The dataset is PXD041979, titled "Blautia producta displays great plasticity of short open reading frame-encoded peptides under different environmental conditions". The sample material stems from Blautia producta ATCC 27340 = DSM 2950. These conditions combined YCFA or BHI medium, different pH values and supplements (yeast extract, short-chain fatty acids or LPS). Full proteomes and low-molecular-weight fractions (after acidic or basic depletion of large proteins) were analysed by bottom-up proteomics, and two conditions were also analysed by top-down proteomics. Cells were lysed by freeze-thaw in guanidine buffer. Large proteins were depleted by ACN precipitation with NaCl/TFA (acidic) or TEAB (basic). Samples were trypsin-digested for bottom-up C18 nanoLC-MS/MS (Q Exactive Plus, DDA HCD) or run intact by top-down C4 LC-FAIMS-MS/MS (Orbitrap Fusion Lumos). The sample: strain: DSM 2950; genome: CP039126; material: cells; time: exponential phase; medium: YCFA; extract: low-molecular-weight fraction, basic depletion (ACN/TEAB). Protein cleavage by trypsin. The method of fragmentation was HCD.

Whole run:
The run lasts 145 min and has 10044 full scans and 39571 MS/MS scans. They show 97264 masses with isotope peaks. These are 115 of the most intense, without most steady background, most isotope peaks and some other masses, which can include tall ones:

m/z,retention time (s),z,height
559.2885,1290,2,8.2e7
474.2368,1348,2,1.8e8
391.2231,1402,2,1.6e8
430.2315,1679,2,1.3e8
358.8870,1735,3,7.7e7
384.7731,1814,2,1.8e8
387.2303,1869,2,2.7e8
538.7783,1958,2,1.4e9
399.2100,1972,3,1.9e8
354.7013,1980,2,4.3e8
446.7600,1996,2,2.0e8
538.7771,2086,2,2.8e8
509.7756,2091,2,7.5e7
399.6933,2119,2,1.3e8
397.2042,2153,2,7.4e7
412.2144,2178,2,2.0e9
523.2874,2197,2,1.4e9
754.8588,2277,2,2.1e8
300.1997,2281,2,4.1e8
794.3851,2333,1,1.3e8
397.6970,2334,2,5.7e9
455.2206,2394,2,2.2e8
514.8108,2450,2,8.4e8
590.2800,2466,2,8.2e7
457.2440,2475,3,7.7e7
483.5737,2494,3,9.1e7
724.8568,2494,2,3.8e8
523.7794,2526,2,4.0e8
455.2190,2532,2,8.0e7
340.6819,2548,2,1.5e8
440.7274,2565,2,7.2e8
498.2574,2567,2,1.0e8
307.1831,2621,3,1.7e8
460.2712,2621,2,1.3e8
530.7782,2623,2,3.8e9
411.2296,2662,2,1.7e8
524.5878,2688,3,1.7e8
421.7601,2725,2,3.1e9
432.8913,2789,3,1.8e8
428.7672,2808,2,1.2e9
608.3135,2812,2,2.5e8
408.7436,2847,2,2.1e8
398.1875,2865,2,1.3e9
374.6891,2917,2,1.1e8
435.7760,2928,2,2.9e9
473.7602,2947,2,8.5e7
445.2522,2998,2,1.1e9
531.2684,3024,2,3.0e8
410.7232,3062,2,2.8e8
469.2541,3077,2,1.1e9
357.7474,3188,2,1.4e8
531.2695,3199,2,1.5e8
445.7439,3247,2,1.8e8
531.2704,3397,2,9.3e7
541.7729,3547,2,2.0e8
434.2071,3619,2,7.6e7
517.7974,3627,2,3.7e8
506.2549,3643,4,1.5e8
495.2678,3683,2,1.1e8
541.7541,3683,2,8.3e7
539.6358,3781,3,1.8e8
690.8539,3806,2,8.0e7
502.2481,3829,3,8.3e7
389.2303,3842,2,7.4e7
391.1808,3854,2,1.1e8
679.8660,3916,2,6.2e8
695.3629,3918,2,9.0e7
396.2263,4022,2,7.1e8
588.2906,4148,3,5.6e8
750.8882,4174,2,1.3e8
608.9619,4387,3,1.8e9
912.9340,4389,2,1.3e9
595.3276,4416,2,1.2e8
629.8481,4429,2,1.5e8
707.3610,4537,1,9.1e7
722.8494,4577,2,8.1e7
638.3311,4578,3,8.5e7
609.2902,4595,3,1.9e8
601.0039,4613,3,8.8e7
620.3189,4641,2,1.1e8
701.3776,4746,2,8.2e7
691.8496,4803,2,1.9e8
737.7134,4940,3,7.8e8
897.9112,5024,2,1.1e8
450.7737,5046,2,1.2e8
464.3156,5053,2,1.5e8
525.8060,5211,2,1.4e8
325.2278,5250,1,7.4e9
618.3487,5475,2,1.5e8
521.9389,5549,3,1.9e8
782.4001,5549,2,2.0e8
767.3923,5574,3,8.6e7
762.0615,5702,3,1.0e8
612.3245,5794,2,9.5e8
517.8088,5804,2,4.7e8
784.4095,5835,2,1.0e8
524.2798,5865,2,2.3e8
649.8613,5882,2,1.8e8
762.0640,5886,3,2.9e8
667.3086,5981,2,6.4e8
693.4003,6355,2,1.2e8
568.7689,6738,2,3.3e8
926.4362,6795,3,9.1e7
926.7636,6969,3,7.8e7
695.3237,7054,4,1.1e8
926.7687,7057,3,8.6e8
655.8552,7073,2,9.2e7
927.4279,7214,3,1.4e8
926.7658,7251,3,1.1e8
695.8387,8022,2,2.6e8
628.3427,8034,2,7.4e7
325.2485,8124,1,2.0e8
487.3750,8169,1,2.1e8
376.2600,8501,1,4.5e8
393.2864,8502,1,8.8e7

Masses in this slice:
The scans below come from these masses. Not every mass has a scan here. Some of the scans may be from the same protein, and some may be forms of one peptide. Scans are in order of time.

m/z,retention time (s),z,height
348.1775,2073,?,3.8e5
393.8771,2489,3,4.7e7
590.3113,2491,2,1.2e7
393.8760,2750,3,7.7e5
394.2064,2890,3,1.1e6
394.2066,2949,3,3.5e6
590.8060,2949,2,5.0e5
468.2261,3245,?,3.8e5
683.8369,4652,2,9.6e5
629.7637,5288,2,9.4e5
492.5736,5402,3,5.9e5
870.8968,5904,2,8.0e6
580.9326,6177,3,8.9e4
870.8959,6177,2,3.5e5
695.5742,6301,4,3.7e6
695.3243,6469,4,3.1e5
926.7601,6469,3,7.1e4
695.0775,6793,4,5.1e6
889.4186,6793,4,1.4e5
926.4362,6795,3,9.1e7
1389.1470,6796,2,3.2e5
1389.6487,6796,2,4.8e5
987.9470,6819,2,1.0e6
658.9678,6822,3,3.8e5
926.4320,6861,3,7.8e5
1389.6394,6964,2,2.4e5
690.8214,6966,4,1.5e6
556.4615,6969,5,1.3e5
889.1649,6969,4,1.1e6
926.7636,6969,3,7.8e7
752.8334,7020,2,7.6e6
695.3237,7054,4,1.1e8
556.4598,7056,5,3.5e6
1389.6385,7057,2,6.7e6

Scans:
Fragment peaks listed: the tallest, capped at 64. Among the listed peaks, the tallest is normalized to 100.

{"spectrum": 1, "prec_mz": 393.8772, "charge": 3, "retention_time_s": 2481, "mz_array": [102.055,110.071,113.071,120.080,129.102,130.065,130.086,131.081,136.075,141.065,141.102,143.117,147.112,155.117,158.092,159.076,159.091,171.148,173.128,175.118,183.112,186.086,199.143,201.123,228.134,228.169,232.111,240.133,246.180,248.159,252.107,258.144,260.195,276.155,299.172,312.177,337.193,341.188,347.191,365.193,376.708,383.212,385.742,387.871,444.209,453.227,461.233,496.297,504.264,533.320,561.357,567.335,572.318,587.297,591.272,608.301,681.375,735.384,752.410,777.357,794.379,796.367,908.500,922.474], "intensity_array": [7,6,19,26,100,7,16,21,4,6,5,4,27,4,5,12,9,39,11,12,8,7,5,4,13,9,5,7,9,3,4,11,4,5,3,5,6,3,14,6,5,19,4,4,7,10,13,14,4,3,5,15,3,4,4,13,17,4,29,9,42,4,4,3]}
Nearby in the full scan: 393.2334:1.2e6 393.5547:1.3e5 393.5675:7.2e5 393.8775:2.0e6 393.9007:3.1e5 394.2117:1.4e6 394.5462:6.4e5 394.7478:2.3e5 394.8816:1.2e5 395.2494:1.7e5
Interpreted peaks:
147.11	y1
276.16	y2
347.19	y3
461.23	y4
608.30	y5
794.38	y6
922.47	y7
341.19	y8+++
159.08	b2
258.14	b3
572.32	b5
129.10	y1-H2O
130.09	y1-NH3
444.21	y4-NH3
591.27	y5-NH3
777.36	y6-NH3
453.23	y7-NH3++
141.07	b2-H2O
240.13	b3-H2O
131.08	a2
387.87	precursor-H2O+++
102.06	immonium E
120.08	immonium F
159.09	immonium W
What it could be: {"GTVKWFNAEK": 0.99}
Probably mixed in: VVAGVANALAHR, 3+, precursor 393.23. Ions: y1 175.12, b2 199.14, y2 312.18, y3 383.21, y4 496.30, y5 567.34, y6 681.38, y7 752.41, y9 908.50

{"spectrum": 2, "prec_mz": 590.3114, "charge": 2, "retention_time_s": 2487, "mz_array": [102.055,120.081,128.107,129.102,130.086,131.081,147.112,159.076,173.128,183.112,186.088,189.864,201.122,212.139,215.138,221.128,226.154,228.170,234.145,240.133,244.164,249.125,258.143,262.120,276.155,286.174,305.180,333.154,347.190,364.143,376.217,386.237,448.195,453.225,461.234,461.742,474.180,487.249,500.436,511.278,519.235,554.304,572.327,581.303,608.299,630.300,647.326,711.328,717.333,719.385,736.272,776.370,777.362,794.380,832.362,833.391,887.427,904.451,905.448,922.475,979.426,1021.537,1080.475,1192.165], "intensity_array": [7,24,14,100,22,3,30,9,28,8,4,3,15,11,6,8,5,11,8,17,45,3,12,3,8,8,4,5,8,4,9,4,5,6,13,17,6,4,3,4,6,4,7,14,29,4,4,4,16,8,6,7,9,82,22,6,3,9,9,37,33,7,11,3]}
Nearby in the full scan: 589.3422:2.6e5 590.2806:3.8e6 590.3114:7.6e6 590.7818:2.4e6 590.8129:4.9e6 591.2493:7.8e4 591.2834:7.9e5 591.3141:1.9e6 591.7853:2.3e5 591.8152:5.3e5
Same neutral mass as scan 1, at another charge and at about the same time. Shared peaks include that scan's b3, y1, y2, y3, y4, y5, y6 and y7.
Interpreted peaks:
147.11	y1
276.16	y2
347.19	y3
461.23	y4
608.30	y5
794.38	y6
922.48	y7
461.74	y7++
1021.54	y8
511.28	y8++
159.08	b2
258.14	b3
386.24	b4
719.39	b6
904.45	b8
129.10	y1-H2O
130.09	y1-NH3
776.37	y6-H2O
777.36	y6-NH3
905.45	y7-NH3
453.23	y7-NH3++
240.13	b3-H2O
554.30	b5-H2O
887.43	b8-NH3
131.08	a2
581.30	precursor-H2O++
186.09	int NA
228.17	int VK
262.12	int FN
333.15	int FNA
448.20	int WFN
519.24	int WFNA
102.06	immonium E
120.08	immonium F
What it could be: {"GTVKWFNAEK": 0.99}
Probably mixed in: VTFDTEQDPK, 2+, precursor 590.28. Ions: b2 201.12, y2 244.16, y4 487.25, y7 832.36, y8 979.43, y9 1080.48

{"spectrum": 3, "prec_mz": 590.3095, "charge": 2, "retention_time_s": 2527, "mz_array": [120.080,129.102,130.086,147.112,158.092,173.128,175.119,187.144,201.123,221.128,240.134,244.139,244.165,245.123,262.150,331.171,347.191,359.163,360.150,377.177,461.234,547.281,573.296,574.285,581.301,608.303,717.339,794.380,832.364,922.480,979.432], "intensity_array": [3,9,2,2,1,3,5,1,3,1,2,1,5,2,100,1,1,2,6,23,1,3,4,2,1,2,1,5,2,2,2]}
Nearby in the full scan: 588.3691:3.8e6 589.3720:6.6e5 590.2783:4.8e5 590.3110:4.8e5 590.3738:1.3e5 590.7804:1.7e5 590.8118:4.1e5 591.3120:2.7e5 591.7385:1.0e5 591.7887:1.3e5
The same precursor as scan 2. The peaks in common include that scan's y1, y3, y4, y5, y6 and y7.
Interpreted peaks:
147.11	y1
347.19	y3
461.23	y4
608.30	y5
794.38	y6
922.48	y7
129.10	y1-H2O
130.09	y1-NH3
240.13	b3-H2O
581.30	precursor-H2O++
120.08	immonium F
What it could be: {"GTVKWFNAEK": 0.90}

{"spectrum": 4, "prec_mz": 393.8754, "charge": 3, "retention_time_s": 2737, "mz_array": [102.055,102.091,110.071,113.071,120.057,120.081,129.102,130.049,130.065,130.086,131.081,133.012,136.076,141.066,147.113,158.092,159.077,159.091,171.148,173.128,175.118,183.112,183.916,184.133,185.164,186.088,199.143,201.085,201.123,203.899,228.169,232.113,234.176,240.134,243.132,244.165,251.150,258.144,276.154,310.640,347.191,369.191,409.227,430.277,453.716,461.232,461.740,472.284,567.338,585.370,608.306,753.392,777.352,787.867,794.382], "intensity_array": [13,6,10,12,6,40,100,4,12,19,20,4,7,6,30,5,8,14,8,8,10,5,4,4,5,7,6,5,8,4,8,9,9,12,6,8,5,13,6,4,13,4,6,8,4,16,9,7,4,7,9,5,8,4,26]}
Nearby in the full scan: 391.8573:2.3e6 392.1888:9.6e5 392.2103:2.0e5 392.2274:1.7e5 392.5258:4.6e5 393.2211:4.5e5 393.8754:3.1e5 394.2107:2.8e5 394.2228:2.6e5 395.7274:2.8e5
The same neutral mass as scan 3, in a different charge state, but 3 min later. Recurring here: scan 3's y1, y3, y4, y5 and y6.
Interpreted peaks:
147.11	y1
276.15	y2
347.19	y3
461.23	y4
608.31	y5
794.38	y6
461.74	y7++
159.08	b2
258.14	b3
129.10	y1-H2O
130.09	y1-NH3
777.35	y6-NH3
141.07	b2-H2O
240.13	b3-H2O
131.08	a2
158.09	int NA-CO
173.13	int TV-CO
183.11	int TV-H2O
186.09	int NA
201.09	int AE
201.12	int TV
228.17	int VK
102.06	immonium E
120.08	immonium F
159.09	immonium W
What it could be: {"GTVKWFNAEK": 0.99}

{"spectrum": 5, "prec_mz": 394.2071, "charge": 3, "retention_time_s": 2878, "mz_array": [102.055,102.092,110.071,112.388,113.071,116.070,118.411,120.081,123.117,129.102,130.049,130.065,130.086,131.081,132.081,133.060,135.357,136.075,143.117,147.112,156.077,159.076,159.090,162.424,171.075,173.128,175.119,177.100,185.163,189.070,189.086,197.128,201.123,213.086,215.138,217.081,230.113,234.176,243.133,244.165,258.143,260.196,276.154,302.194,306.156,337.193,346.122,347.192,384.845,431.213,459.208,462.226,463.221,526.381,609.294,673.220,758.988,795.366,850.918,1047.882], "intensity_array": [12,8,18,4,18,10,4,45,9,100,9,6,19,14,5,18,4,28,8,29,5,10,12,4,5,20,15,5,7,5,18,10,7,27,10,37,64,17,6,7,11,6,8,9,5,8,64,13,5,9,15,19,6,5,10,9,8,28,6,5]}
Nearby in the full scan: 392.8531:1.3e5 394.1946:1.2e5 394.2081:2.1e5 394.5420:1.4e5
Compared with scan 1, the neutral mass is about 0.99 Da heavier. The peaks in common include scan 1's b2, b3, y1, y2 and y3. Moved by the same mass: scan 1's y4 to 462.23, y5 to 609.29, y6 to 795.37.
Interpreted peaks:
147.11	y1
276.15	y2
347.19	y3
462.23	y4
609.29	y5
795.37	y6
159.08	b2
258.14	b3
129.10	y1-H2O
130.09	y1-NH3
131.08	a2
102.06	immonium E
120.08	immonium F
159.09	immonium W
What it could be: {"GTVKWFN[Deamidated]AEK": 0.98}

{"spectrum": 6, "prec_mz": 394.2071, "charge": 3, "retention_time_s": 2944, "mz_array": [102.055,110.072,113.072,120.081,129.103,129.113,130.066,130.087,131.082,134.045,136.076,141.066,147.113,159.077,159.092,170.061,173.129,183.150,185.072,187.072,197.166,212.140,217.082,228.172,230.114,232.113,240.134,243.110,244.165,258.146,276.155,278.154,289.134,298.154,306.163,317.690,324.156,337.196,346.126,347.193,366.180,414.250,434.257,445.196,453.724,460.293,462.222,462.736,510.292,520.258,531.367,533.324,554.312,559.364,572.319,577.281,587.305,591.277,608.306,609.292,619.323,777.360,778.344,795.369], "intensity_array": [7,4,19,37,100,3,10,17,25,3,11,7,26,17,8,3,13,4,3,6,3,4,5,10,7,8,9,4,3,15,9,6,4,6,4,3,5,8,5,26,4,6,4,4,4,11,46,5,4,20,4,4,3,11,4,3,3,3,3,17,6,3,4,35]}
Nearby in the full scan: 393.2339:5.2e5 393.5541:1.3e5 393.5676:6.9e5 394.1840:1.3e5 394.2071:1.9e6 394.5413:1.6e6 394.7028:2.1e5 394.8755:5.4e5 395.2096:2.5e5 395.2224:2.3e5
Same precursor as scan 5. Recurring here: scan 5's b2, b3, y1, y2, y3, y4, y5 and y6.
Interpreted peaks:
147.11	y1
276.16	y2
347.19	y3
462.22	y4
609.29	y5
795.37	y6
159.08	b2
258.15	b3
572.32	b5
129.10	y1-H2O
130.09	y1-NH3
130.07	y2-NH3++
445.20	y4-NH3
591.28	y5-H2O
777.36	y6-H2O
778.34	y6-NH3
453.72	y7-NH3++
141.07	b2-H2O
240.13	b3-H2O
554.31	b5-H2O
278.15	b5-NH3++
131.08	a2
187.07	int N[Deamidated]A
228.17	int VK
414.25	int VKW
577.28	int KWFN[Deamidated]
102.06	immonium E
120.08	immonium F
159.09	immonium W
What it could be: {"GTVKWFN[Deamidated]AEK": 0.99}

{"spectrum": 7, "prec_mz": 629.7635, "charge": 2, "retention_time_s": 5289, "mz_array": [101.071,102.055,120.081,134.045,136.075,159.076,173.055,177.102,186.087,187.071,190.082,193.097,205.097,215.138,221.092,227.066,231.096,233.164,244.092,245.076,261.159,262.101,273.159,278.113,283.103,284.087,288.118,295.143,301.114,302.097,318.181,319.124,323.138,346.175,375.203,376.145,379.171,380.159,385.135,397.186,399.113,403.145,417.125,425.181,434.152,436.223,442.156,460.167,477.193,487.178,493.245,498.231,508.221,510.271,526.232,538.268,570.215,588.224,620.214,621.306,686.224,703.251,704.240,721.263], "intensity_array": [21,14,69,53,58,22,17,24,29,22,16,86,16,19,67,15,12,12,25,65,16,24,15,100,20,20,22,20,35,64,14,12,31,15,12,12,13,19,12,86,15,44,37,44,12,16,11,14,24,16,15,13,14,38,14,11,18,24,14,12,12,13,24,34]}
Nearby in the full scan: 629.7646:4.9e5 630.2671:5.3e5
Interpreted peaks:
134.05	y1
262.10	y2
319.12	y3
434.15	y4
620.21	y6
721.26	y7
221.09	b2
278.11	b3
425.18	b4
538.27	b5
244.09	y2-H2O
245.08	y2-NH3
301.11	y3-H2O
302.10	y3-NH3
417.13	y4-NH3
703.25	y7-H2O
704.24	y7-NH3
621.31	b6-H2O
193.10	a2
397.19	a4
510.27	a5
159.08	int TG
173.06	int DG
177.10	int GF-CO
186.09	int GQ
187.07	int GE
205.10	int GF
215.14	int IT
233.16	int FI-CO
261.16	int FI
288.12	int TGE
318.18	int GFI
403.15	int TGED
101.07	immonium Q
102.06	immonium E
120.08	immonium F
136.08	immonium Y
What it could be: {"GYGFITGEDGQD": 0.99}

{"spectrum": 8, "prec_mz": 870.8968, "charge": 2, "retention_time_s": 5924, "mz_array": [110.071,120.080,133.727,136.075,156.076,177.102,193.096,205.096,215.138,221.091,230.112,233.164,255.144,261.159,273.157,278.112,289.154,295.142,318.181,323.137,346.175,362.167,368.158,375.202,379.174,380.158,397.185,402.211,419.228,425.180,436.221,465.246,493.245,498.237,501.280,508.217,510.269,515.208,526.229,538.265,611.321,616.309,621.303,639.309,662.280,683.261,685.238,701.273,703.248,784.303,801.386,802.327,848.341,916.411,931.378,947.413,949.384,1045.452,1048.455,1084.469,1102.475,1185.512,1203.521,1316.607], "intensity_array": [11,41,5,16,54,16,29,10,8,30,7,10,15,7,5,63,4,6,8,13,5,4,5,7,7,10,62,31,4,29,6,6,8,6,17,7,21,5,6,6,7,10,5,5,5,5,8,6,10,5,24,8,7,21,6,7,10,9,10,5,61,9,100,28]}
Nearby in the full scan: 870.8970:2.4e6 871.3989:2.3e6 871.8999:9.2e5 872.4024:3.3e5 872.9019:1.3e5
Relative to scan 7, the neutral mass is about 482.27 Da heavier. Shared peaks include scan 7's b2, b3, b4 and b5. Shifted by that mass: scan 7's y1 to 616.31 (y5 here), y3 to 801.39 (y7 here), y4 to 916.41 (y8 here), y6 to 1102.48 (y10 here), y7 to 1203.52 (y11 here).
Interpreted peaks:
156.08	y1
255.14	y2
402.21	y3
501.28	y4
616.31	y5
801.39	y7
916.41	y8
1045.45	y9
1102.48	y10
1203.52	y11
1316.61	y12
221.09	b2
278.11	b3
425.18	b4
538.27	b5
639.31	b6
1084.47	y10-H2O
1185.51	y11-H2O
621.30	b6-H2O
193.10	a2
397.19	a4
510.27	a5
177.10	int GF-CO
205.10	int GF
215.14	int IT
233.16	int FI-CO
261.16	int FI
318.18	int GFI
362.17	int DVF
368.16	int YGF
419.23	int GFIT
110.07	immonium H
120.08	immonium F
136.08	immonium Y
What it could be: {"GYGFITGEDGQDVFVH": 0.99}

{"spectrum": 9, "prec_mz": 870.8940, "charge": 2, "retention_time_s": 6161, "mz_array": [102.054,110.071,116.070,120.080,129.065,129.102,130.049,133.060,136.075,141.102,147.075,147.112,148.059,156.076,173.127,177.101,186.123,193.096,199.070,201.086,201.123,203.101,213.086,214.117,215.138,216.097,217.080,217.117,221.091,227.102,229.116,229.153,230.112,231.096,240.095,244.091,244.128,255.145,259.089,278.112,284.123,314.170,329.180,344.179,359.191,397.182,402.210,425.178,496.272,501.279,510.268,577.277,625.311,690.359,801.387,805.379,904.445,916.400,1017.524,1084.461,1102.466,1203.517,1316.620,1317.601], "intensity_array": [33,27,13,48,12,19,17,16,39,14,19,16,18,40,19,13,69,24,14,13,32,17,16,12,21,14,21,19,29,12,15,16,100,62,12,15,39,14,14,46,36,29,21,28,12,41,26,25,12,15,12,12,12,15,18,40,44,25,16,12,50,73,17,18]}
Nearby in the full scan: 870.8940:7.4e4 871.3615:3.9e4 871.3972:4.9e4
Same precursor as scan 8, but 4 min later. Recurring here: that scan's y2, y3, y4, y7, y8, y10, y11 and y12.
Interpreted peaks:
156.08	y1
255.15	y2
402.21	y3
501.28	y4
801.39	y7
916.40	y8
1102.47	y10
1203.52	y11
1316.62	y12
221.09	b2
278.11	b3
425.18	b4
1084.46	y10-H2O
193.10	a2
397.18	a4
102.05	immonium E
110.07	immonium H
120.08	immonium F
136.08	immonium Y
What it could be: {"GYGFITGEDGQDVFVH": 0.99}

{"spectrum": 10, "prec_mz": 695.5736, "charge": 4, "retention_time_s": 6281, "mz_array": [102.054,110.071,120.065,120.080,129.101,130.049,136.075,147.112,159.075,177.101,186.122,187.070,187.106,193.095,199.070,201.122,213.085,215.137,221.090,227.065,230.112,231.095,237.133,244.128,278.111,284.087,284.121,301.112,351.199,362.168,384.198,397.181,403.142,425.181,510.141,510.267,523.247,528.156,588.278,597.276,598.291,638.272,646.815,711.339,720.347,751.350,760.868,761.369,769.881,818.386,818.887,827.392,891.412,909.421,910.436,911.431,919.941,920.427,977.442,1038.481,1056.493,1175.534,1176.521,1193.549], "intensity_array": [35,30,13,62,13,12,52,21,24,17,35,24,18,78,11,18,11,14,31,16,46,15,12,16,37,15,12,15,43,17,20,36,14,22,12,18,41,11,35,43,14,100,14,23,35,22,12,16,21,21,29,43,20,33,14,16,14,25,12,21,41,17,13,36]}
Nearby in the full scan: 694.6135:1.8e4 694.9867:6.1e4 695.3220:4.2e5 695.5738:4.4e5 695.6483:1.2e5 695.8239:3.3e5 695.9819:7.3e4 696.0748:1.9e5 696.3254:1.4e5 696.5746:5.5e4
Interpreted peaks:
147.11	y1
351.20	y3
523.25	y5
638.27	y6
751.35	y7
909.42	y9
1056.49	y10
1193.55	y11
597.28	y11++
646.82	y12++
720.35	y13++
769.88	y14++
827.39	y15++
891.41	y16++
919.94	y17++
977.44	y18++
221.09	b2
278.11	b3
425.18	b4
129.10	y1-H2O
1038.48	y10-H2O
1175.53	y11-H2O
1176.52	y11-NH3
588.28	y11-H2O++
711.34	y13-H2O++
760.87	y14-H2O++
761.37	y14-NH3++
818.39	y15-H2O++
818.89	y15-NH3++
193.10	a2
397.18	a4
159.08	int TG
187.07	int GE
215.14	int IT
237.13	int VH
301.11	int DGQ
362.17	int DVF
384.20	int FVH
403.14	int TGED
102.05	immonium E
110.07	immonium H
120.08	immonium F
136.08	immonium Y
What it could be: {"GYGFITGEDGQDVFVHFSAIN[Deamidated]GDGFK selected as M+1": 0.90}

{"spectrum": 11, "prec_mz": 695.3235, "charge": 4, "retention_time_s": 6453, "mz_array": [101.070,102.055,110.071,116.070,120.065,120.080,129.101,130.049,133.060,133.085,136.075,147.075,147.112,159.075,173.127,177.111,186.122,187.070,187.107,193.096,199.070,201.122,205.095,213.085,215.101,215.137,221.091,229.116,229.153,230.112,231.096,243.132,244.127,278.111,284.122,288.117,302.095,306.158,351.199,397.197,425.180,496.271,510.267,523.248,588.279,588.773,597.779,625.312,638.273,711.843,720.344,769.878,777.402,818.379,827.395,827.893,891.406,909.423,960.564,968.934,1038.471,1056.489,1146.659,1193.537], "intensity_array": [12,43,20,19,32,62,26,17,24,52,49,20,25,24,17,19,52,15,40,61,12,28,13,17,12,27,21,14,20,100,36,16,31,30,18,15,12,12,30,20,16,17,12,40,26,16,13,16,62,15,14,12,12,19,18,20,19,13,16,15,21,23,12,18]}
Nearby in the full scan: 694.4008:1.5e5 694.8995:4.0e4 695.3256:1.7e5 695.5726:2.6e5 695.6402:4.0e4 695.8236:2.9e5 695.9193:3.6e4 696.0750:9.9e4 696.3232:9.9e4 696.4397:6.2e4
Compared with scan 8, this peptide measures about 1037.49 Da heavier. Recurring here: that scan's b2, b3 and b4. Moved by the same mass: that scan's y1 to 1193.54 (y11 here).
Interpreted peaks:
147.11	y1
351.20	y3
523.25	y5
638.27	y6
909.42	y9
1056.49	y10
1193.54	y11
720.34	y13++
769.88	y14++
827.40	y15++
221.09	b2
278.11	b3
425.18	b4
129.10	y1-H2O
891.41	y9-H2O
1038.47	y10-H2O
588.28	y11-H2O++
588.77	y11-NH3++
818.38	y15-H2O++
968.93	y18-NH3++
193.10	a2
159.08	int TG
187.07	int GE
187.11	int DV-CO
201.12	int IN[Deamidated]-CO
205.10	int GF
215.10	int DV
215.14	int IT
229.12	int IN[Deamidated]
288.12	int TGE
302.10	int GED
101.07	immonium Q
102.06	immonium E
110.07	immonium H
120.08	immonium F
136.08	immonium Y
827.89	y15++ 13C
What it could be: {"GYGFITGEDGQDVFVHFSAIN[Deamidated]GDGFK": 0.99}

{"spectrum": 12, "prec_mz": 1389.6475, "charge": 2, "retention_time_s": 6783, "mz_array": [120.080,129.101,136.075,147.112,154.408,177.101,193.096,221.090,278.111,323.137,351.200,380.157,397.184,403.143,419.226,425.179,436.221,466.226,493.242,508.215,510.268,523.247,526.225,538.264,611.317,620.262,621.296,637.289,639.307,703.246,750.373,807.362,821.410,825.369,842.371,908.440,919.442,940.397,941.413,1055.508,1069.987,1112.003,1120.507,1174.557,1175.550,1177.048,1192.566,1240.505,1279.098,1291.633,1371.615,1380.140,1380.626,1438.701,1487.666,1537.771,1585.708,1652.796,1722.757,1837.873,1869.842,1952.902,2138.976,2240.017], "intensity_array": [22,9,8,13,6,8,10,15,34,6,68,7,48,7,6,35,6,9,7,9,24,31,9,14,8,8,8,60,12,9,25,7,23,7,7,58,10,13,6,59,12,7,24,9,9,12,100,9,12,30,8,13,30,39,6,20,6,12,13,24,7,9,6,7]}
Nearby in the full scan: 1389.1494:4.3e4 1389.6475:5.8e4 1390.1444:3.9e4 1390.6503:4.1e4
Interpreted peaks:
147.11	y1
351.20	y3
466.23	y4
523.25	y5
637.29	y6
750.37	y7
821.41	y8
908.44	y9
1055.51	y10
1192.57	y11
1291.63	y12
1438.70	y13
1537.77	y14
1652.80	y15
1837.87	y17
919.44	y17++
1952.90	y18
2138.98	y20
1069.99	y20++
2240.02	y21
1120.51	y21++
1177.05	y22++
1279.10	y24++
221.09	b2
278.11	b3
425.18	b4
538.26	b5
639.31	b6
825.37	b8
940.40	b9
1240.51	b12
1585.71	b15
1722.76	b16
1869.84	b17
129.10	y1-H2O
620.26	y6-NH3
1174.56	y11-H2O
1175.55	y11-NH3
1112.00	y21-NH3++
621.30	b6-H2O
807.36	b8-H2O
193.10	a2
397.18	a4
510.27	a5
611.32	a6
1380.14	precursor-H2O++
1380.63	precursor-NH3++
403.14	int TGED
419.23	int GFIT
120.08	immonium F
136.08	immonium Y
What it could be: {"GYGFITGEDGQDVFVHFSAINGDGFK selected as M+1": 0.99}

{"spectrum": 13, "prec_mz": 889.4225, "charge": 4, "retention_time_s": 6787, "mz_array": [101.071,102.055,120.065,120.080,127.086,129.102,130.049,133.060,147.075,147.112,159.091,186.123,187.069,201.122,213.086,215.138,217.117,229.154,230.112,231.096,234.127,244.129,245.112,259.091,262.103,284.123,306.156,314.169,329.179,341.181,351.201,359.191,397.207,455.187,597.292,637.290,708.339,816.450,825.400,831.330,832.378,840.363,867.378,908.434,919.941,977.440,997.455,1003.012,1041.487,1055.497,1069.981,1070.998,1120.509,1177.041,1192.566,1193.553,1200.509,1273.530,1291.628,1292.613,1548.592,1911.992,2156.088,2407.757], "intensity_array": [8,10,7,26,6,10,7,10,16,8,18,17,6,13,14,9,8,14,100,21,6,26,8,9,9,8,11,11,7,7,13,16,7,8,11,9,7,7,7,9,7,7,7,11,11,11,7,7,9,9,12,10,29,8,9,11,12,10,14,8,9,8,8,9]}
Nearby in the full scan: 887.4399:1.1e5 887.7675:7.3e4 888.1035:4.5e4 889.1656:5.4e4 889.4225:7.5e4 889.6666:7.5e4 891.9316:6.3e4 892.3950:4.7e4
Interpreted peaks:
147.11	y1
351.20	y3
637.29	y6
908.43	y9
1055.50	y10
1192.57	y11
1291.63	y12
1041.49	y19++
1069.98	y20++
1120.51	y21++
1177.04	y22++
129.10	y1-H2O
306.16	a2
329.18	int AEK
101.07	immonium Q
102.06	immonium E
120.08	immonium F
159.09	immonium W
What it could be: {"WFNAEKGYGFITGEDGQDVFVHFSAINGDGFK selected as M+2": 0.80, "WFN[Deamidated]AEKGYGFITGEDGQDVFVHFSAINGDGFK selected as M+1": 0.05}

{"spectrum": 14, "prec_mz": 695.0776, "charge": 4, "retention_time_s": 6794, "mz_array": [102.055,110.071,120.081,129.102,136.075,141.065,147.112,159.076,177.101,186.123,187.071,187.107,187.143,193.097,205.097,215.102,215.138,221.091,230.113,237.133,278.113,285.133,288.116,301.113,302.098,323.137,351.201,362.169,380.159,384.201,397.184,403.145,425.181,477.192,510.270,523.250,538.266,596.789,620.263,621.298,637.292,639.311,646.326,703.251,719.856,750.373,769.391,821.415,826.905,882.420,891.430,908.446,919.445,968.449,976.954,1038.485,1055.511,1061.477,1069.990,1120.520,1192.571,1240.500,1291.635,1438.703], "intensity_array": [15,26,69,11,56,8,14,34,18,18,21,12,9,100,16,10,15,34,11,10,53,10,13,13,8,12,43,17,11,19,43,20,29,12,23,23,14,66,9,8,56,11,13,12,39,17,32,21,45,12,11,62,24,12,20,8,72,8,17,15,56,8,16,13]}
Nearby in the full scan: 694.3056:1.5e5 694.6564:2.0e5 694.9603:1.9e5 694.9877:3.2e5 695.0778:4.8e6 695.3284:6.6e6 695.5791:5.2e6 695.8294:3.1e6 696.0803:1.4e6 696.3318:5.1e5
Against scan 11, the neutral mass is about 0.98 Da lighter. Recurring here: that scan's b2, b3, b4, y1, y3 and y5. Shifted by that mass, divided by the ion's charge: scan 11's y6 to 637.29, y9 to 908.45, y10 to 1055.51, y11 to 1192.57, y13++ to 719.86.
Interpreted peaks:
147.11	y1
351.20	y3
523.25	y5
637.29	y6
750.37	y7
821.42	y8
908.45	y9
1055.51	y10
1192.57	y11
596.79	y11++
1291.64	y12
646.33	y12++
1438.70	y13
719.86	y13++
769.39	y14++
826.91	y15++
919.45	y17++
976.95	y18++
1069.99	y20++
1120.52	y21++
221.09	b2
278.11	b3
425.18	b4
538.27	b5
639.31	b6
1240.50	b12
129.10	y1-H2O
620.26	y6-NH3
1038.49	y10-NH3
882.42	y16-NH3++
968.45	y18-NH3++
1061.48	y20-NH3++
621.30	b6-H2O
193.10	a2
397.18	a4
510.27	a5
141.07	int TG-H2O
159.08	int TG
177.10	int GF-CO
187.07	int GE
187.11	int DV-CO
187.14	int IT-CO
205.10	int GF
215.10	int DV
215.14	int IT
237.13	int VH
285.13	int HF
288.12	int TGE
301.11	int DGQ
302.10	int GED
362.17	int DVF
384.20	int FVH
403.15	int TGED
102.06	immonium E
110.07	immonium H
120.08	immonium F
136.08	immonium Y
What it could be: {"GYGFITGEDGQDVFVHFSAINGDGFK": 0.99}

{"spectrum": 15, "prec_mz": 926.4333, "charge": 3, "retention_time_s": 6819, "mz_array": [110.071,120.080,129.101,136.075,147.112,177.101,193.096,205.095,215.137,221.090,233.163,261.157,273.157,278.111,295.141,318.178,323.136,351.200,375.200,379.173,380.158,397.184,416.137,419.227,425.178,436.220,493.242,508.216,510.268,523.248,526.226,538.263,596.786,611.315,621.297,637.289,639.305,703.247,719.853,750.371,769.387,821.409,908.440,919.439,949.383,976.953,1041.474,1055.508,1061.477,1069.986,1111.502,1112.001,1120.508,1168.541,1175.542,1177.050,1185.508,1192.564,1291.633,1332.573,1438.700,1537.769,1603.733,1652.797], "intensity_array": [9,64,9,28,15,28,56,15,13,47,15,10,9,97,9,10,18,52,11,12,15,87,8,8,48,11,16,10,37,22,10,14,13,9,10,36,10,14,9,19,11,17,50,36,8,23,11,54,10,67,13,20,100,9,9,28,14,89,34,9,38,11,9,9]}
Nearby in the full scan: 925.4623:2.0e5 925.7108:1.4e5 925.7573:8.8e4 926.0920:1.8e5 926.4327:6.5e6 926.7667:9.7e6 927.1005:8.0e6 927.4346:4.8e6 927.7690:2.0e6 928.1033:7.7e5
The same neutral mass as scan 14, in a different charge state and at about the same time. Shared peaks include scan 14's y12, y13, y13++, y14++, y17++, y18++, y20++ and y21++.
Interpreted peaks:
147.11	y1
351.20	y3
523.25	y5
637.29	y6
750.37	y7
821.41	y8
908.44	y9
1055.51	y10
1192.56	y11
596.79	y11++
1291.63	y12
1438.70	y13
719.85	y13++
1537.77	y14
769.39	y14++
1652.80	y15
919.44	y17++
976.95	y18++
1041.47	y19++
1069.99	y20++
1120.51	y21++
1177.05	y22++
221.09	b2
278.11	b3
425.18	b4
538.26	b5
639.31	b6
129.10	y1-H2O
1175.54	y11-NH3
1061.48	y20-NH3++
1111.50	y21-H2O++
1112.00	y21-NH3++
1168.54	y22-NH3++
621.30	b6-H2O
193.10	a2
397.18	a4
510.27	a5
611.32	a6
177.10	int GF-CO
205.10	int GF
215.14	int IT
233.16	int FI-CO
261.16	int FI
318.18	int GFI
416.14	int DGQD
419.23	int GFIT
110.07	immonium H
120.08	immonium F
136.08	immonium Y
What it could be: {"GYGFITGEDGQDVFVHFSAINGDGFK": 0.99}

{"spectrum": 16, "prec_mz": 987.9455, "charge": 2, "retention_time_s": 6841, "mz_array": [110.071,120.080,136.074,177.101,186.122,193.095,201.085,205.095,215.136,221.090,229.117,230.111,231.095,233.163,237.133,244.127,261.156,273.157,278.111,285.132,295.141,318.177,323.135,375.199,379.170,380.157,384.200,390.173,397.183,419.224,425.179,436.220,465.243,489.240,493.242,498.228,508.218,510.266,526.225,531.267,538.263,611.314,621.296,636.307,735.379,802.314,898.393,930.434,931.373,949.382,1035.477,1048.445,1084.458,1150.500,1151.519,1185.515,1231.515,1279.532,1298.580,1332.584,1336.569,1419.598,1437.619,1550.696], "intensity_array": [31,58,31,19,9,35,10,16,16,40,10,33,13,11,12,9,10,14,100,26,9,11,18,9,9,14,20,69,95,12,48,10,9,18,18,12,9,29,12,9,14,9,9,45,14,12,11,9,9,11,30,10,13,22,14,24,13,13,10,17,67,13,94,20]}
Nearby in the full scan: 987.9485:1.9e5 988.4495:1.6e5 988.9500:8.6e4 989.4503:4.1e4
Against scan 8, the neutral mass is about 234.10 Da heavier. Recurring here: scan 8's b2, b3, b4 and b5. Moved by the same mass: scan 8's y1 to 390.17 (y3 here), y2 to 489.24 (y4 here), y3 to 636.31 (y5 here), y4 to 735.38 (y6 here), y7 to 1035.48 (y9 here).
Interpreted peaks:
390.17	y3
489.24	y4
636.31	y5
735.38	y6
1035.48	y9
1150.50	y10
1336.57	y12
1437.62	y13
1550.70	y14
221.09	b2
278.11	b3
425.18	b4
538.26	b5
1419.60	y13-H2O
621.30	b6-H2O
193.10	a2
397.18	a4
510.27	a5
177.10	int GF-CO
205.10	int GF
215.14	int IT
233.16	int FI-CO
237.13	int VH
261.16	int FI
285.13	int HF
318.18	int GFI
384.20	int FVH
419.22	int GFIT
531.27	int FVHF
110.07	immonium H
120.08	immonium F
136.07	immonium Y
What it could be: {"GYGFITGEDGQDVFVHFS": 0.99}

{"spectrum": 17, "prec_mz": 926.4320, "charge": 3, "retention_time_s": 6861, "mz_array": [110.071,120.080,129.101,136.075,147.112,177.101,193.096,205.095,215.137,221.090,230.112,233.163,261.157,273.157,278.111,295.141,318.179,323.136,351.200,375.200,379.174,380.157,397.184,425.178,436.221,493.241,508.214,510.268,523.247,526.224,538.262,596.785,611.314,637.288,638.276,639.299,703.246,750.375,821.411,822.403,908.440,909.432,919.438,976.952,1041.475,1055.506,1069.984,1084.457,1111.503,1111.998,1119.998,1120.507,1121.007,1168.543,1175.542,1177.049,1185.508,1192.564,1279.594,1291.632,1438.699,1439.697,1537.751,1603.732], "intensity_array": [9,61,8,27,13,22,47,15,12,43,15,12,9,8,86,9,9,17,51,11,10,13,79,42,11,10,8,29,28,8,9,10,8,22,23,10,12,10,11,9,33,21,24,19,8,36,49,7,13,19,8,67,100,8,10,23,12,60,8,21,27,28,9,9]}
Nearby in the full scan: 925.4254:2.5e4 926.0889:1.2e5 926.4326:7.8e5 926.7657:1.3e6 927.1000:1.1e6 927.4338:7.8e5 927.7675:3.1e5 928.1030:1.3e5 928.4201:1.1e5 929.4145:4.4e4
Same precursor as scan 15. The peaks in common include that scan's y12, y13, y17++, y18++, y19++, y20++, y21++ and y22++.
Interpreted peaks:
147.11	y1
351.20	y3
523.25	y5
637.29	y6
750.38	y7
821.41	y8
908.44	y9
1055.51	y10
1192.56	y11
596.79	y11++
1291.63	y12
1438.70	y13
919.44	y17++
976.95	y18++
1041.48	y19++
1069.98	y20++
1120.51	y21++
1177.05	y22++
221.09	b2
278.11	b3
425.18	b4
538.26	b5
129.10	y1-H2O
1175.54	y11-NH3
1111.50	y21-H2O++
1112.00	y21-NH3++
1168.54	y22-NH3++
193.10	a2
397.18	a4
510.27	a5
177.10	int GF-CO
205.10	int GF
215.14	int IT
233.16	int FI-CO
261.16	int FI
318.18	int GFI
110.07	immonium H
120.08	immonium F
136.08	immonium Y
1121.01	y21++ 13C
1439.70	y13 13C
What it could be: {"GYGFITGEDGQDVFVHFSAINGDGFK": 0.99}

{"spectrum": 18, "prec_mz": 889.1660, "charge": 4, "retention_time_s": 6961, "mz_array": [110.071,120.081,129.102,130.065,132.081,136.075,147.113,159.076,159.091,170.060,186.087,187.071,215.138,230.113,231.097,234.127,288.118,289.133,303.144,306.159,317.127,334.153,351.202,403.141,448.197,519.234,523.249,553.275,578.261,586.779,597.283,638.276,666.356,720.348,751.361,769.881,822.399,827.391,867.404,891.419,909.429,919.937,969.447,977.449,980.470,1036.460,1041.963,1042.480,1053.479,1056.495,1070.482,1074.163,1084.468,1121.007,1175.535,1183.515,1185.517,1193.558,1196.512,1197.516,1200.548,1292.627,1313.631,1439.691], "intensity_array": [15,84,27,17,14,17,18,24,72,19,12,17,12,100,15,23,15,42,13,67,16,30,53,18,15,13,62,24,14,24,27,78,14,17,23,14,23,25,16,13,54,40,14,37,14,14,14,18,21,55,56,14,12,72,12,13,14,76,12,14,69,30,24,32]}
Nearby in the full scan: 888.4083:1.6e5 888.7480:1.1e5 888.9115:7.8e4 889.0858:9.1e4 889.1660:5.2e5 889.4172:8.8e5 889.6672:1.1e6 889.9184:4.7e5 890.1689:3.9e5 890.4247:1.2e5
Relative to scan 11, the neutral mass is about 775.37 Da heavier. The peaks in common include scan 11's y5, y6, y9, y10, y11, y13++, y14++ and y15++. Moved by the same mass: that scan's b3 to 1053.48 (b9 here), b4 to 1200.55 (b10 here).
Interpreted peaks:
147.11	y1
351.20	y3
523.25	y5
638.28	y6
751.36	y7
822.40	y8
909.43	y9
1056.50	y10
1193.56	y11
597.28	y11++
1292.63	y12
1439.69	y13
720.35	y13++
769.88	y14++
827.39	y15++
891.42	y16++
919.94	y17++
977.45	y18++
1041.96	y19++
1070.48	y20++
1121.01	y21++
969.45	y27+++
1074.16	y30+++
334.15	b2
448.20	b3
519.23	b4
1053.48	b9
1200.55	b10
1313.63	b11
129.10	y1-H2O
1175.54	y11-H2O
1036.46	b9-NH3
1183.52	b10-NH3
306.16	a2
159.08	int TG
186.09	int NA
187.07	int GE
215.14	int IT
288.12	int TGE
110.07	immonium H
120.08	immonium F
136.08	immonium Y
159.09	immonium W
What it could be: {"WFNAEKGYGFITGEDGQDVFVHFSAIN[Deamidated]GDGFK": 0.99}

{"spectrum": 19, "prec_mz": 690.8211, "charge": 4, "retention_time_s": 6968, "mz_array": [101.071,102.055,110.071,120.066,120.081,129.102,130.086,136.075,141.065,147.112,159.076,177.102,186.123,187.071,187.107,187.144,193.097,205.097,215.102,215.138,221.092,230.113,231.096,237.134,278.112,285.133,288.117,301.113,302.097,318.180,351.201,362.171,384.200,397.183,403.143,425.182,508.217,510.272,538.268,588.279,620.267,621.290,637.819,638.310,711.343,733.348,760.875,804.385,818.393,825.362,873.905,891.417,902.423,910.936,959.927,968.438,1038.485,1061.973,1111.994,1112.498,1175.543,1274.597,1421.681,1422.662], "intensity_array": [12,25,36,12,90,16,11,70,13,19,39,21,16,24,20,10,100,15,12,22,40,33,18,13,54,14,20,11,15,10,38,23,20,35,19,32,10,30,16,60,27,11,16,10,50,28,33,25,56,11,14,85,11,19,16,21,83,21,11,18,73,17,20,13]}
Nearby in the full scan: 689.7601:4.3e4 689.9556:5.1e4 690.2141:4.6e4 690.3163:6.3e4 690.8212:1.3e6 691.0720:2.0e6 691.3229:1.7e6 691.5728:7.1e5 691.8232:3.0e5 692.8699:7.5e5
Relative to scan 17, the neutral mass is about 17.02 Da lighter. Recurring here: that scan's b2, b3, b4, b5, y1 and y3. Shifted by that mass: that scan's y6 to 620.27, y7 to 733.35, y8 to 804.39, y9 to 891.42, y10 to 1038.49.
Interpreted peaks:
147.11	y1
351.20	y3
620.27	y6
733.35	y7
804.39	y8
891.42	y9
1038.49	y10
1175.54	y11
588.28	y11++
1274.60	y12
637.82	y12++
1421.68	y13
711.34	y13++
760.88	y14++
818.39	y15++
910.94	y17++
968.44	y18++
1111.99	y21++
221.09	b2
278.11	b3
425.18	b4
538.27	b5
825.36	b8
129.10	y1-H2O
130.09	y1-NH3
873.91	y16-NH3++
902.42	y17-NH3++
959.93	y18-NH3++
193.10	a2
397.18	a4
510.27	a5
141.07	int TG-H2O
159.08	int TG
177.10	int GF-CO
187.07	int GE
187.11	int DV-CO
187.14	int IT-CO
205.10	int GF
215.10	int DV
215.14	int IT
237.13	int VH
285.13	int HF
288.12	int TGE
301.11	int DGQ
302.10	int GED
318.18	int GFI
362.17	int DVF
384.20	int FVH
403.14	int TGED
101.07	immonium Q
102.06	immonium E
110.07	immonium H
120.08	immonium F
136.08	immonium Y
1112.50	y21++ 13C
What it could be: {"GYGFITGEDGQDVFVHFSAIN[Ammonia-loss]GDGFK": 0.70, "none of these": 0.30}

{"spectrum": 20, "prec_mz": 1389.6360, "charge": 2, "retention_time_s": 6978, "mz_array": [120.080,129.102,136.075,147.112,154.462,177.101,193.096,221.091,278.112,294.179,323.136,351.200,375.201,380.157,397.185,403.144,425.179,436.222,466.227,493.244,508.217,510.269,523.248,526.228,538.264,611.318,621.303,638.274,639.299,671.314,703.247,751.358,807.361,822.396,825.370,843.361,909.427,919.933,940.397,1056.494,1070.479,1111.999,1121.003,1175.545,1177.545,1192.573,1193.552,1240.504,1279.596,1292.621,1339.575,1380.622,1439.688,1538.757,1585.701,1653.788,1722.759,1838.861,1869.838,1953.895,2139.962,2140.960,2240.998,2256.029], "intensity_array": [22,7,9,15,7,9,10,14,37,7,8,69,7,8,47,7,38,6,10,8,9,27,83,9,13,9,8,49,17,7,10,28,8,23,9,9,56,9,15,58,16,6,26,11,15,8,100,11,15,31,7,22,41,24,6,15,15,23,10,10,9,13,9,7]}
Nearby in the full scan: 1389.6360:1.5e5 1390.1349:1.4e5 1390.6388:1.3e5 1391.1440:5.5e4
The same neutral mass as scan 11, in a different charge state, but 9 min later. Shared peaks include scan 11's b4, y1, y3, y5, y6, y9, y10 and y11.
Interpreted peaks:
147.11	y1
294.18	y2
351.20	y3
466.23	y4
523.25	y5
638.27	y6
751.36	y7
822.40	y8
909.43	y9
1056.49	y10
1193.55	y11
1292.62	y12
1439.69	y13
1538.76	y14
1653.79	y15
1838.86	y17
919.93	y17++
1953.90	y18
2139.96	y20
1070.48	y20++
2241.00	y21
1121.00	y21++
1177.55	y22++
1279.60	y24++
221.09	b2
278.11	b3
425.18	b4
538.26	b5
825.37	b8
940.40	b9
1240.50	b12
1339.58	b13
1585.70	b15
1722.76	b16
1869.84	b17
2256.03	b21
129.10	y1-H2O
1175.55	y11-H2O
1112.00	y21-H2O++
621.30	b6-H2O
807.36	b8-H2O
193.10	a2
397.19	a4
510.27	a5
1380.62	precursor-H2O++
403.14	int TGED
120.08	immonium F
136.08	immonium Y
2140.96	y20 13C
What it could be: {"GYGFITGEDGQDVFVHFSAIN[Deamidated]GDGFK": 0.99}

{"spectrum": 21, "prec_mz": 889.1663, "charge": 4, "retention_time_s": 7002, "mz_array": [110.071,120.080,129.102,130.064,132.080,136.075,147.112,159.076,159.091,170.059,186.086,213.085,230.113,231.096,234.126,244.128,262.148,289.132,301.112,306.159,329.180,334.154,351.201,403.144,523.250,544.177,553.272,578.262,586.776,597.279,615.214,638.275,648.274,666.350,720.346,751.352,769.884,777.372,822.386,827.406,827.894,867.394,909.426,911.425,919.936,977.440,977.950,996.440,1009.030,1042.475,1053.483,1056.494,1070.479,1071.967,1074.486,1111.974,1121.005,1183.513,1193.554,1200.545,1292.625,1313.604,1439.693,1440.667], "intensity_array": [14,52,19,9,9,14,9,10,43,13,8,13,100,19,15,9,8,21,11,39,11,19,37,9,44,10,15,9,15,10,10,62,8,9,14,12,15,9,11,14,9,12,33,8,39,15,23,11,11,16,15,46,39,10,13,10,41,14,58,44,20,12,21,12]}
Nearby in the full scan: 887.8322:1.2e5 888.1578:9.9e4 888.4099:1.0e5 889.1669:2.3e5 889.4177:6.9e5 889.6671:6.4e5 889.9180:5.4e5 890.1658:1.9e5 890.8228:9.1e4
Same precursor as scan 18. Recurring here: that scan's y13, y13++, y14++, y15++, y17++, y18++, y20++ and y21++.
Interpreted peaks:
147.11	y1
351.20	y3
523.25	y5
638.28	y6
751.35	y7
822.39	y8
909.43	y9
1056.49	y10
1193.55	y11
597.28	y11++
1292.63	y12
1439.69	y13
720.35	y13++
769.88	y14++
827.41	y15++
919.94	y17++
977.44	y18++
1070.48	y20++
1121.01	y21++
334.15	b2
648.27	b5
996.44	b8
1053.48	b9
1200.55	b10
911.43	b24+++
129.10	y1-H2O
1183.51	b10-NH3
306.16	a2
159.08	int TG
186.09	int NA
301.11	int DGQ
329.18	int AEK
403.14	int TGED
110.07	immonium H
120.08	immonium F
136.08	immonium Y
159.09	immonium W
977.95	y18++ 13C
What it could be: {"WFNAEKGYGFITGEDGQDVFVHFSAIN[Deamidated]GDGFK": 0.99}

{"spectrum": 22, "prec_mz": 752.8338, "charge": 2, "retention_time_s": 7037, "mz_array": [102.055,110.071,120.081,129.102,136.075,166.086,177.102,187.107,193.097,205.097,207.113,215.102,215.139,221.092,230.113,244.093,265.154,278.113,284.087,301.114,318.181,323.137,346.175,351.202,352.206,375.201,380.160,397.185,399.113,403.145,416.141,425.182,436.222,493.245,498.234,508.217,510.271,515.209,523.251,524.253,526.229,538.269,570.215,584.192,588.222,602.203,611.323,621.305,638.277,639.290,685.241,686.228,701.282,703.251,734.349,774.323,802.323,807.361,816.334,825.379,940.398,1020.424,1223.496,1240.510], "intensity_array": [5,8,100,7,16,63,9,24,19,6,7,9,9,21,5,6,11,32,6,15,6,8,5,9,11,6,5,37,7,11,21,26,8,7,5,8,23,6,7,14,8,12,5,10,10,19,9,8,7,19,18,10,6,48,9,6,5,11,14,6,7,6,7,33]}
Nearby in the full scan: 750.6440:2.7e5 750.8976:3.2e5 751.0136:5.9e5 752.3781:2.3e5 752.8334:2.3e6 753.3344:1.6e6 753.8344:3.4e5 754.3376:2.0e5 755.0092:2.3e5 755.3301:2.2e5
Relative to scan 9, the neutral mass is about 236.12 Da lighter. Shared peaks include that scan's b2, b3 and b4. Shifted by that mass: that scan's y3 to 166.09 (y1 here), y4 to 265.15 (y2 here).
Interpreted peaks:
166.09	y1
265.15	y2
221.09	b2
278.11	b3
425.18	b4
538.27	b5
825.38	b8
940.40	b9
1240.51	b12
621.31	b6-H2O
807.36	b8-H2O
193.10	a2
397.19	a4
510.27	a5
177.10	int GF-CO
187.11	int DV-CO
205.10	int GF
215.10	int DV
215.14	int IT
244.09	int QD
301.11	int DGQ
318.18	int GFI
403.15	int TGED
416.14	int DGQD
102.06	immonium E
120.08	immonium F
136.08	immonium Y
What it could be: {"GYGFITGEDGQDVF": 0.99}

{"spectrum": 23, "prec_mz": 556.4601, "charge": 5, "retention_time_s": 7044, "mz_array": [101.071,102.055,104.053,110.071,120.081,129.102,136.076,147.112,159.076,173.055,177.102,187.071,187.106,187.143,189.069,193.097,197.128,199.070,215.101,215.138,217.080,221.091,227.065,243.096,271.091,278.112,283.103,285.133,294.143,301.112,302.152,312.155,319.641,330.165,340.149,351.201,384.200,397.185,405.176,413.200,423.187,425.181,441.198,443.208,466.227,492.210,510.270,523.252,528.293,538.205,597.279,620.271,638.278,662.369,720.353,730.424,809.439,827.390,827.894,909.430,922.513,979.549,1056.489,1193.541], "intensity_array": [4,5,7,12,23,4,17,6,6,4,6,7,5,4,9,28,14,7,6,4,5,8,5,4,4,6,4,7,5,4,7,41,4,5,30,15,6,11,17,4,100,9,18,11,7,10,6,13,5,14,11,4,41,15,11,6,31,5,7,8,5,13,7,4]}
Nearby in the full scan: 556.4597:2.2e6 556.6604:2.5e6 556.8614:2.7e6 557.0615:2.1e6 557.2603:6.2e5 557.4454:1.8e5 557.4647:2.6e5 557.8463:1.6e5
Same neutral mass as scan 11, in a different charge state, but 10 min later. Recurring here: scan 11's y3, y5, y6, y9, y10, y11, y13++ and y15++.
Interpreted peaks:
147.11	y1
351.20	y3
466.23	y4
523.25	y5
638.28	y6
319.64	y6++
909.43	y9
1056.49	y10
1193.54	y11
597.28	y11++
720.35	y13++
827.39	y15++
221.09	b2
278.11	b3
425.18	b4
129.10	y1-H2O
620.27	y6-H2O
193.10	a2
397.19	a4
301.11	int DGQ
384.20	int FVH
101.07	immonium Q
102.06	immonium E
110.07	immonium H
120.08	immonium F
136.08	immonium Y
827.89	y15++ 13C
What it could be: {"GYGFITGEDGQDVFVHFSAIN[Deamidated]GDGFK": 0.99}

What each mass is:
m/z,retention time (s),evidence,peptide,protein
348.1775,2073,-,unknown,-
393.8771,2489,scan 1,GTVKWFNAEK,Cold-shock protein (A0ABX6J5K1)
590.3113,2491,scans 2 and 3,GTVKWFNAEK,Cold-shock protein (A0ABX6J5K1)
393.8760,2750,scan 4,GTVKWFNAEK,Cold-shock protein (A0ABX6J5K1)
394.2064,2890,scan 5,GTVKWFN[Deamidated]AEK,Cold-shock protein (A0ABX6J5K1)
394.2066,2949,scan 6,GTVKWFN[Deamidated]AEK,Cold-shock protein (A0ABX6J5K1)
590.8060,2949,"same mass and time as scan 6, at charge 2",GTVKWFN[Deamidated]AEK,Cold-shock protein (A0ABX6J5K1)
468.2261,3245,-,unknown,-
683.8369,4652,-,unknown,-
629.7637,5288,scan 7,GYGFITGEDGQD,Cold-shock protein (A0ABX6J5K1)
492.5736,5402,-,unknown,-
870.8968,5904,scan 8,GYGFITGEDGQDVFVH,Cold-shock protein (A0ABX6J5K1)
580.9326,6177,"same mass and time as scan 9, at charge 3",GYGFITGEDGQDVFVH,Cold-shock protein (A0ABX6J5K1)
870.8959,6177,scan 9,GYGFITGEDGQDVFVH,Cold-shock protein (A0ABX6J5K1)
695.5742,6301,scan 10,GYGFITGEDGQDVFVHFSAIN[Deamidated]GDGFK selected as M+1,Cold-shock protein (A0ABX6J5K1)
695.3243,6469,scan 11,GYGFITGEDGQDVFVHFSAIN[Deamidated]GDGFK,Cold-shock protein (A0ABX6J5K1)
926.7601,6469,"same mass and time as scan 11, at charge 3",GYGFITGEDGQDVFVHFSAIN[Deamidated]GDGFK,Cold-shock protein (A0ABX6J5K1)
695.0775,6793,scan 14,GYGFITGEDGQDVFVHFSAINGDGFK,Cold-shock protein (A0ABX6J5K1)
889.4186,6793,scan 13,WFNAEKGYGFITGEDGQDVFVHFSAINGDGFK selected as M+2 (uncertain),Cold-shock protein (A0ABX6J5K1)
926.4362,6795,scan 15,GYGFITGEDGQDVFVHFSAINGDGFK,Cold-shock protein (A0ABX6J5K1)
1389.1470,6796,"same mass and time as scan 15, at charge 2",GYGFITGEDGQDVFVHFSAINGDGFK,Cold-shock protein (A0ABX6J5K1)
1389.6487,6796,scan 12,GYGFITGEDGQDVFVHFSAINGDGFK selected as M+1,Cold-shock protein (A0ABX6J5K1)
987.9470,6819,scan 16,GYGFITGEDGQDVFVHFS,Cold-shock protein (A0ABX6J5K1)
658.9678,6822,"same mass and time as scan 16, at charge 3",GYGFITGEDGQDVFVHFS,Cold-shock protein (A0ABX6J5K1)
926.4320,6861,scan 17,GYGFITGEDGQDVFVHFSAINGDGFK,Cold-shock protein (A0ABX6J5K1)
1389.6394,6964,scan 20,GYGFITGEDGQDVFVHFSAIN[Deamidated]GDGFK,Cold-shock protein (A0ABX6J5K1)
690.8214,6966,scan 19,GYGFITGEDGQDVFVHFSAIN[Ammonia-loss]GDGFK (uncertain),"Cold-shock protein (A0ABX6J5K1), if the peptide is right"
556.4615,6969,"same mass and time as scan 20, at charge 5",GYGFITGEDGQDVFVHFSAIN[Deamidated]GDGFK,Cold-shock protein (A0ABX6J5K1)
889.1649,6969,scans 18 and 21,WFNAEKGYGFITGEDGQDVFVHFSAIN[Deamidated]GDGFK,Cold-shock protein (A0ABX6J5K1)
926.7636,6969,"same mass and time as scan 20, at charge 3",GYGFITGEDGQDVFVHFSAIN[Deamidated]GDGFK,Cold-shock protein (A0ABX6J5K1)
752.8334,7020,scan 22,GYGFITGEDGQDVF,Cold-shock protein (A0ABX6J5K1)
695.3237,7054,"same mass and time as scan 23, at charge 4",GYGFITGEDGQDVFVHFSAIN[Deamidated]GDGFK,Cold-shock protein (A0ABX6J5K1)
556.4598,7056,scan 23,GYGFITGEDGQDVFVHFSAIN[Deamidated]GDGFK,Cold-shock protein (A0ABX6J5K1)
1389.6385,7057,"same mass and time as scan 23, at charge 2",GYGFITGEDGQDVFVHFSAIN[Deamidated]GDGFK,Cold-shock protein (A0ABX6J5K1)

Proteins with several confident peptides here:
- Scans 1, 2, 3, 4, 5, 6, 7, 8, 9, 10, 11, 12, 13, 14, 15, 16, 17, 18, 20, 21, 22 and 23: 7 peptides of Cold-shock protein (GXM18_07700, A0ABX6J5K1). These scans cover residues 4-39 of its 66 residues. Scan 19 may belong here too.